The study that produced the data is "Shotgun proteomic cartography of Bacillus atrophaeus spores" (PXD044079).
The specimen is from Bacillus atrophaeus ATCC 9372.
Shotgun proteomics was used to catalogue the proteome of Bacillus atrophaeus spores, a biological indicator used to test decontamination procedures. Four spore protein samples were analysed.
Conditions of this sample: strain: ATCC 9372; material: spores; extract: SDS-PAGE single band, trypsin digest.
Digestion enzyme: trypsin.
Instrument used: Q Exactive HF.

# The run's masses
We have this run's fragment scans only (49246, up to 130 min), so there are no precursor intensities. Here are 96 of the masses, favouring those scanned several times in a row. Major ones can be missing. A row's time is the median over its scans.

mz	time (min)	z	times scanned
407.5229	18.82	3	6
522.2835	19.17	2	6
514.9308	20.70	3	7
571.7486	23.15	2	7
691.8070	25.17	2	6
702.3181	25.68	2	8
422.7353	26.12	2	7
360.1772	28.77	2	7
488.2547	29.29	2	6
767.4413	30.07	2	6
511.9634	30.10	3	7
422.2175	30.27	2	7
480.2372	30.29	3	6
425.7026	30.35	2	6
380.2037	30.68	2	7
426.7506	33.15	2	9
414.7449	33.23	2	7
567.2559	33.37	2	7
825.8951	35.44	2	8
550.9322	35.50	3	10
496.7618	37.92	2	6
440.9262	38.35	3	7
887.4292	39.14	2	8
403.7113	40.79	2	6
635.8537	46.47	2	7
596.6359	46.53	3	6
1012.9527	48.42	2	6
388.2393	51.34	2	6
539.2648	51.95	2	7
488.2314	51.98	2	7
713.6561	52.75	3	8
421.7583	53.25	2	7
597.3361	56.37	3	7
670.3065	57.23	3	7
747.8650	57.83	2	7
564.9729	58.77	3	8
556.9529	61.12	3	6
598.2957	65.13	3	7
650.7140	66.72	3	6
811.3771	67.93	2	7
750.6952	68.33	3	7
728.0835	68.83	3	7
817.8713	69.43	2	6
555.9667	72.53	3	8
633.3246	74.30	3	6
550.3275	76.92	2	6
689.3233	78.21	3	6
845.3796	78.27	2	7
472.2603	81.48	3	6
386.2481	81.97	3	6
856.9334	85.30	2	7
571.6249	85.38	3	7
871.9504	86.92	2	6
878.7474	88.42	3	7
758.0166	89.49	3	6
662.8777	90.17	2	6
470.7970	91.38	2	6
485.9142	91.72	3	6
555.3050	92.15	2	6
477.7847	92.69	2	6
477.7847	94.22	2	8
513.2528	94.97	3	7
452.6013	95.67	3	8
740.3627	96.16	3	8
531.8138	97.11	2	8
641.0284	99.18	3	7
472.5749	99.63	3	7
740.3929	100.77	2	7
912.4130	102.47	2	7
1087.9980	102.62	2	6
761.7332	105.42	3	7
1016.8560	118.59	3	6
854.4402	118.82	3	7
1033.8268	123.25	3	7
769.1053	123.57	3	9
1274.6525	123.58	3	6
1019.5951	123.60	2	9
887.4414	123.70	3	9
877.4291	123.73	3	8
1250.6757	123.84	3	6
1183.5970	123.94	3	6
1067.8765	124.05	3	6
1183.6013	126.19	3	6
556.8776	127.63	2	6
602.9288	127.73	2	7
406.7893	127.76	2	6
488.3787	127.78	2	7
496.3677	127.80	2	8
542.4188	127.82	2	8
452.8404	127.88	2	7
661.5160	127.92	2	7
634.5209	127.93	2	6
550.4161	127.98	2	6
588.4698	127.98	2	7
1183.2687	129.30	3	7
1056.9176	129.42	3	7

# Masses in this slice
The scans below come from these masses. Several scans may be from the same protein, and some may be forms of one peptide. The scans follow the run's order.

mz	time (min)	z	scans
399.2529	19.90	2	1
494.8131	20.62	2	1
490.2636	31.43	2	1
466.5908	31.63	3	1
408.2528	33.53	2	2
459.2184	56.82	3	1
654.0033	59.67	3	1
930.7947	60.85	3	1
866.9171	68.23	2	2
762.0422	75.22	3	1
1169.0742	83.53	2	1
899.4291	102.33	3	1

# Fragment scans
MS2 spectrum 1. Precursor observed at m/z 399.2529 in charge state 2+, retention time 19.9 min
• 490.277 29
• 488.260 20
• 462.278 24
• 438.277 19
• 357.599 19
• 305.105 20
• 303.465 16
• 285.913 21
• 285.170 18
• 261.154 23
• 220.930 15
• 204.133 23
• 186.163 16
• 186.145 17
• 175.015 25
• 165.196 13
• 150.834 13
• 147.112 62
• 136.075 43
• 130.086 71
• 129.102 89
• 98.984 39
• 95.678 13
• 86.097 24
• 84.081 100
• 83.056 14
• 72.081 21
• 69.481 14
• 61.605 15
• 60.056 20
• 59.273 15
Annotation: 147.112 is y1, 204.133 is y2, 261.154 is y3, 438.277 is b4, 129.102 is y1-H2O, 130.086 is y1-NH3, 72.081 is imm. V, 84.081 is imm. K-NH3, 86.097 is imm. L/I
Best candidate: RIPAVGGK
Confidence in the match: confident, 99%
Also possible: n/a
From: 1-deoxy-D-xylulose-5-phosphate synthase (dxs, A0ABM5LYT8)

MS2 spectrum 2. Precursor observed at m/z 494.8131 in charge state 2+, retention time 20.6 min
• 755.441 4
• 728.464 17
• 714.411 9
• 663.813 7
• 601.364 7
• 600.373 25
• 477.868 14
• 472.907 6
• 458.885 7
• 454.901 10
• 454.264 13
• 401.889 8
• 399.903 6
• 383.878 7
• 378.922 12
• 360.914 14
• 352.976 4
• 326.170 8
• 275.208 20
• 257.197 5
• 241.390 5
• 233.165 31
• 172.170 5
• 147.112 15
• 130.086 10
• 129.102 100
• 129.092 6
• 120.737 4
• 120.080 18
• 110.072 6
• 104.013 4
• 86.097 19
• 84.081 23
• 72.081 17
Annotation: 147.112 is y1, 275.208 is y2, 600.373 is y5, 728.464 is y6, 714.411 is b6, 129.102 is y1-H2O, 130.086 is y1-NH3, 257.197 is y2-H2O, 233.165 is a2, 326.170 is internal PID, 454.264 is internal KPID, 84.081 is imm. K-NH3, 86.097 is imm. L/I, 120.080 is imm. F
Best candidate: FIKPIDKK
Confidence in the match: confident, 98%
Also possible: n/a
From: 1-deoxy-D-xylulose-5-phosphate synthase (dxs, A0ABM5LYT8)

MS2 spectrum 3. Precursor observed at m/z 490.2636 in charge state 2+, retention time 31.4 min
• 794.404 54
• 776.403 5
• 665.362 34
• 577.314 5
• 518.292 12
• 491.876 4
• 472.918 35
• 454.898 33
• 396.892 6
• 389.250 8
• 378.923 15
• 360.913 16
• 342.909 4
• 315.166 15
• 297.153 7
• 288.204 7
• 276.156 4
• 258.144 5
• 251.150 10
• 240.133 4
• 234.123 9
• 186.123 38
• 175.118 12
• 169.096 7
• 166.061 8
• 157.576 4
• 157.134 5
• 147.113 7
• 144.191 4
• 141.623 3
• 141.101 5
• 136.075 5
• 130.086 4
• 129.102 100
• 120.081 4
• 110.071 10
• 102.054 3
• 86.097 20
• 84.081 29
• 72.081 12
Annotation: 175.118 is y1, 288.204 is y2, 389.250 is y3, 518.292 is y4, 665.362 is y5, 794.404 is y6, 186.123 is b2, 315.166 is b3, 169.096 is b2-NH3, 297.153 is b3-H2O, 84.081 is imm. K-NH3, 86.097 is imm. L/I, 102.054 is imm. E, 120.081 is imm. F
Best candidate: GKEFETLR
Confidence in the match: confident, 99%
Also possible: n/a
From: 1-deoxy-D-xylulose-5-phosphate synthase (dxs, A0ABM5LYT8)

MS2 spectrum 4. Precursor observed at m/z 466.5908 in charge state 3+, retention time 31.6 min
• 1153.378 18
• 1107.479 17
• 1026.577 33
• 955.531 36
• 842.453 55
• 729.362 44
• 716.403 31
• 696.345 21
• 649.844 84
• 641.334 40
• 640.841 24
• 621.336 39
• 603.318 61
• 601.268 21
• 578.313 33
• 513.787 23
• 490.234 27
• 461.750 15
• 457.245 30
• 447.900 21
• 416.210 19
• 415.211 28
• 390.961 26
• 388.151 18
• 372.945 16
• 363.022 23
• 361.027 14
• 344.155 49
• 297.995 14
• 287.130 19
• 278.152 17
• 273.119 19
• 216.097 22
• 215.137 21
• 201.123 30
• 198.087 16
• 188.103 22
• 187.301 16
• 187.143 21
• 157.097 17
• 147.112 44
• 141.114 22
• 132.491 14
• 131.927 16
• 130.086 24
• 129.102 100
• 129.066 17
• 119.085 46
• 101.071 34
Annotation: 147.112 is y1, 278.152 is y2, 415.211 is y3, 601.268 is y5, 729.362 is y6, 842.453 is y7, 955.531 is y8, 1026.577 is y9, 513.787 is y9++, 621.336 is y11++, 649.844 is y12++, 157.097 is b2, 130.086 is y1-NH3, 640.841 is y12-H2O++, 641.334 is y12-NH3++, 129.102 is a2, 188.103 is internal SQ-CO, 198.087 is internal SQ-H2O, 216.097 is internal SQ, 273.119 is internal GSQ, 344.155 is internal GSQA, 101.071 is imm. Q
Best candidate: VGSQAIIKADHMK
Confidence in the match: confident, 99%
Also possible: n/a
From: DUF1541 domain-containing protein (BATR1942_16685, A0ABN3ZDQ4)

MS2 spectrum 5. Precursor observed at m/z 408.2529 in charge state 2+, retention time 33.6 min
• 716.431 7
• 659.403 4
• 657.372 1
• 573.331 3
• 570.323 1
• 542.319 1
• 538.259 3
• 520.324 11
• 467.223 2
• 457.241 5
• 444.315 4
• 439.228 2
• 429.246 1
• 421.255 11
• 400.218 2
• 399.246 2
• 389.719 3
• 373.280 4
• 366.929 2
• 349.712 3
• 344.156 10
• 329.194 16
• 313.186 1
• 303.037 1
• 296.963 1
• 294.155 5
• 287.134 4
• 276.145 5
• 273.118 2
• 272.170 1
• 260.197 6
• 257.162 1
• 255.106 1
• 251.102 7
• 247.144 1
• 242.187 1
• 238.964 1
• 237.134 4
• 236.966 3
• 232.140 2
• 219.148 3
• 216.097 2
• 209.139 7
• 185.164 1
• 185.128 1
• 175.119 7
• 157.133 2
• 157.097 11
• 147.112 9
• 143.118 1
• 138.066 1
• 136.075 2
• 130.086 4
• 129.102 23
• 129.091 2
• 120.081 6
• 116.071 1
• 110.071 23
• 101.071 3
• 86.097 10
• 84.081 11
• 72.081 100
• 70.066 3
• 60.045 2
Against scan 4, the neutral mass is about 582.26 Da lighter. The peaks in common include scan 4's b2 and y1. Shifted by that mass: that scan's y7 to 260.197 (y2 here), y8 to 373.280 (y3 here), y9 to 444.315 (y4 here).
Annotation: 147.112 is y1, 260.197 is y2, 373.280 is y3, 444.315 is y4, 659.403 is y6, 716.431 is y7, 157.097 is b2, 130.086 is y1-NH3, 242.187 is y2-H2O, 349.712 is y7-H2O++, 129.102 is a2, 399.246 is precursor-H2O++, 157.133 is internal AI-CO, 185.128 is internal AI, 216.097 is internal SQ, 255.106 is internal GSQ-H2O, 273.118 is internal GSQ, 287.134 is internal SQA, 313.186 is internal QAI, 344.156 is internal GSQA, 400.218 is internal SQAI, 60.045 is imm. S, 72.081 is imm. V, 84.081 is imm. K-NH3, 86.097 is imm. L/I, 101.071 is imm. Q
Best candidate: VGSQAIIK
Confidence in the match: confident, 99%
Also possible: n/a
From: DUF1541 domain-containing protein (BATR1942_16685, A0ABN3ZDQ4)

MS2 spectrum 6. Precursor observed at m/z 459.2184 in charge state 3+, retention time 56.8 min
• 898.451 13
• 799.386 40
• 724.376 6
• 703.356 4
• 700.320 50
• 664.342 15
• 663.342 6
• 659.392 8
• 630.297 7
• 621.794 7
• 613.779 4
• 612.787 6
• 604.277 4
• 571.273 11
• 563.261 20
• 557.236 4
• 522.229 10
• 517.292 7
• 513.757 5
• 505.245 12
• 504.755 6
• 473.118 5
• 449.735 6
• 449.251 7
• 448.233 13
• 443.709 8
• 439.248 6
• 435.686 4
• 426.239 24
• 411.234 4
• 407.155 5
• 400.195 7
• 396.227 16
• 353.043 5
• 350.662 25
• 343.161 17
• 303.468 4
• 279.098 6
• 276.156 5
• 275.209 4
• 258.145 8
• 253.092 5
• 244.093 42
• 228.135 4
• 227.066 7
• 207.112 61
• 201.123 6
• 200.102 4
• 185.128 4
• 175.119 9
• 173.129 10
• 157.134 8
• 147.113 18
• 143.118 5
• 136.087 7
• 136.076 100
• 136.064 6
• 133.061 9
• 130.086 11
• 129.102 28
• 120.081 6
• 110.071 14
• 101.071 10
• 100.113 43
Annotation: 175.119 is y1, 448.233 is y3, 563.261 is y4, 700.320 is y5, 350.662 is y5++, 799.386 is y6, 400.195 is y6++, 898.451 is y7, 449.735 is y7++, 513.757 is y8++, 571.273 is y9++, 504.755 is y8-H2O++, 505.245 is y8-NH3++, 207.112 is a2, 228.135 is internal QV, 244.093 is internal DQ, 253.092 is internal HD, 279.098 is internal YD, 343.161 is internal DQV, 407.155 is internal YDQ, 101.071 is imm. Q, 110.071 is imm. H, 136.076 is imm. Y
Best candidate: AYDQVVHDIC(+57.02)R
Confidence in the match: confident, 99%
Also possible: n/a
From: 1-deoxy-D-xylulose-5-phosphate synthase (dxs, A0ABM5LYT8)

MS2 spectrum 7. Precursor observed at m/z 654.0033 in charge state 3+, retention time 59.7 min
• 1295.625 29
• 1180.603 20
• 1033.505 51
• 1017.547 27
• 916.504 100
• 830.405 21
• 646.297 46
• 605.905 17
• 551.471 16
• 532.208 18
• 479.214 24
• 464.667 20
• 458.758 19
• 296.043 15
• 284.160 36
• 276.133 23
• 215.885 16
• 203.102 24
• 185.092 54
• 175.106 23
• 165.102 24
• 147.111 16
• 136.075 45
Annotation: 147.111 is y1, 916.504 is y9, 458.758 is y9++, 1017.547 is y10, 1180.603 is y11, 1295.625 is y12, 203.102 is b2, 185.092 is b2-H2O, 284.160 is b3-H2O, 175.106 is a2, 136.075 is imm. Y
Best candidate: TTVYTVDYTPTTGGEKVK
Confidence in the match: fairly confident, 90%
Also possible: n/a
From: DUF1541 domain-containing protein (BATR1942_16685, A0ABN3ZDQ4)

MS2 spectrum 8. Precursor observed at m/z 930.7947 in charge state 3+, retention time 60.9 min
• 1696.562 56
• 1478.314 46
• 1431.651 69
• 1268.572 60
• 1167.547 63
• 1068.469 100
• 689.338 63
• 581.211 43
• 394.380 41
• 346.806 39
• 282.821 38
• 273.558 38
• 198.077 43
Annotation: 689.338 is y7, 1068.469 is y10, 1167.547 is y11, 1431.651 is y13
Best candidate: GATGKIDSAEKTTVYTVDYTPTTGGEK
Confidence in the match: tentative, 60%
Also possible: n/a
From: DUF1541 domain-containing protein (BATR1942_16685, A0ABN3ZDQ4), if the peptide is right

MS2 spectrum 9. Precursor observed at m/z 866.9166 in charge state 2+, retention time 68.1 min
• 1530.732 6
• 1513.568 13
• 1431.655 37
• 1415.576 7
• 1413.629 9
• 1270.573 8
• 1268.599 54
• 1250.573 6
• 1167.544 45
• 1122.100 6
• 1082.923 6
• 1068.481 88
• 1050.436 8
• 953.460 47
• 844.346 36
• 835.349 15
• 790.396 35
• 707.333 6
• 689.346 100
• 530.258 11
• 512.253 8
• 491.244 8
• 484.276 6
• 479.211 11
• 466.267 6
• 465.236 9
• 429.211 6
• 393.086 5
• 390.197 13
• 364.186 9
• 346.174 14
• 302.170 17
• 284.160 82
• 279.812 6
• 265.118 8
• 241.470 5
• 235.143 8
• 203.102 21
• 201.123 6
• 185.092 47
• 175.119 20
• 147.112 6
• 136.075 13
Relative to scan 7, this peptide measures about 227.17 Da lighter. The peaks in common include that scan's b2 and y1. Moved by the same mass: that scan's y9 to 689.346 (y7 here), y10 to 790.396 (y8 here).
Annotation: 147.112 is y1, 390.197 is y4, 491.244 is y5, 689.346 is y7, 790.396 is y8, 953.460 is y9, 1068.481 is y10, 1167.544 is y11, 1268.599 is y12, 1431.655 is y13, 1530.732 is y14, 203.102 is b2, 302.170 is b3, 465.236 is b4, 1250.573 is y12-H2O, 1413.629 is y13-H2O, 707.333 is y13-H2O++, 185.092 is b2-H2O, 284.160 is b3-H2O, 201.123 is internal TV, 265.118 is internal YT, 346.174 is internal TVY-H2O, 364.186 is internal TVY, 479.211 is internal YTVD, 136.075 is imm. Y
Best candidate: TTVYTVDYTPTTGGEK
Confidence in the match: confident, 99%
Also possible: n/a
From: DUF1541 domain-containing protein (BATR1942_16685, A0ABN3ZDQ4)

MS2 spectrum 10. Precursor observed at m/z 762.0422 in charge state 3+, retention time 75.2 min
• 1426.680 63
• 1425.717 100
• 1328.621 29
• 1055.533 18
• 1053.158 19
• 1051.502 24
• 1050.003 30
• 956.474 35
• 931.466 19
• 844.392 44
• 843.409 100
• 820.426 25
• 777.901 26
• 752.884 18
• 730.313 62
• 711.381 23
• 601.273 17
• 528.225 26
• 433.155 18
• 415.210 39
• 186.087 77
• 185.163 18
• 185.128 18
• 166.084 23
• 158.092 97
Annotation: 415.210 is y3, 601.273 is y5, 730.313 is y6, 843.409 is y7, 1425.717 is y13, 1050.003 is y19++, 186.087 is b2, 956.474 is b9, 1328.621 is b13, 777.901 is b15++, 158.092 is a2, 433.155 is internal SDET
Best candidate: NASDETLKPGTDVIIEADHMK
Confidence in the match: fairly confident, 90%
Also possible: n/a
From: DUF1541 domain-containing protein (BATR1942_16685, A0ABN3ZDQ4)

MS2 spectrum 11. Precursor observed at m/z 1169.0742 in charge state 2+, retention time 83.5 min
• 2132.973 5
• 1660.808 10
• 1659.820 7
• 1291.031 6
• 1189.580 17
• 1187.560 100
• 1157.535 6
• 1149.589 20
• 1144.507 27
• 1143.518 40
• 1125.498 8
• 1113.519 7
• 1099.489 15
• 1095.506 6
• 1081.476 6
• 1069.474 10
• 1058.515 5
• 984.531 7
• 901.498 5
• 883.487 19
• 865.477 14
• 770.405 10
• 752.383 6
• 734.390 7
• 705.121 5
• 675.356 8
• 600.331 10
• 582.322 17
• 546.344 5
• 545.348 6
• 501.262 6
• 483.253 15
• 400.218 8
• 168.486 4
Annotation: none
Best candidate: unassigned

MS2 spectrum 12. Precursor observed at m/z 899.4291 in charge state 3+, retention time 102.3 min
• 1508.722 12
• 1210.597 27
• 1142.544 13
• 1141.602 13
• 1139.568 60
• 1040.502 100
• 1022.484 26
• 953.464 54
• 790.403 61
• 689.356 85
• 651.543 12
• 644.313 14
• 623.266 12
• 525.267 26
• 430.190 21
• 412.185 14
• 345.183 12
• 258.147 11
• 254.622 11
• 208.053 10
Annotation: 689.356 is y7, 345.183 is y7++, 790.403 is y8, 953.464 is y9, 1040.502 is y10, 1139.568 is y11, 1210.597 is y12, 430.190 is b5, 644.313 is b7, 1022.484 is y10-H2O, 412.185 is b5-H2O, 525.267 is b6-H2O, 258.147 is internal AVS
Best candidate: GAEATITGAYDTTAYAVSYTPTTGGTR
Confidence in the match: fairly confident, 90%
Also possible: n/a
From: DUF1541 domain-containing protein (BATR1942_16685, A0ABN3ZDQ4)

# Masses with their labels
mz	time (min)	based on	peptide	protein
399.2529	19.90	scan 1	RIPAVGGK	dxs
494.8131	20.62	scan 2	FIKPIDKK	dxs
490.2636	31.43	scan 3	GKEFETLR	dxs
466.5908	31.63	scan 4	VGSQAIIKADHMK	DUF1541 domain-containing protein (A0ABN3ZDQ4)
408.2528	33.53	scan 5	VGSQAIIK	DUF1541 domain-containing protein (A0ABN3ZDQ4)
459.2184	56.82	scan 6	AYDQVVHDIC(+57.02)R	dxs
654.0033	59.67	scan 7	TTVYTVDYTPTTGGEKVK	DUF1541 domain-containing protein (A0ABN3ZDQ4)
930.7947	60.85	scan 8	GATGKIDSAEKTTVYTVDYTPTTGGEK (uncertain)	DUF1541 domain-containing protein (A0ABN3ZDQ4), if the peptide is right
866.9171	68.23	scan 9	TTVYTVDYTPTTGGEK	DUF1541 domain-containing protein (A0ABN3ZDQ4)
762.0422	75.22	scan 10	NASDETLKPGTDVIIEADHMK	DUF1541 domain-containing protein (A0ABN3ZDQ4)
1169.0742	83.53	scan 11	not assigned	-
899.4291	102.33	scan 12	GAEATITGAYDTTAYAVSYTPTTGGTR	DUF1541 domain-containing protein (A0ABN3ZDQ4)

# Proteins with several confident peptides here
- Scans 1, 2, 3 and 6: 4 peptides of 1-deoxy-D-xylulose-5-phosphate synthase (dxs, A0ABM5LYT8). These scans cover residues 84-91, 210-217, 396-406 and 537-544 of its 633 residues.
- Scans 4, 5, 7, 9, 10 and 12: 6 peptides of DUF1541 domain-containing protein (BATR1942_16685, A0ABN3ZDQ4). These scans cover residues 63-75, 79-105, 119-139 and 154-171 of its 184 residues. Scan 8 may belong here too.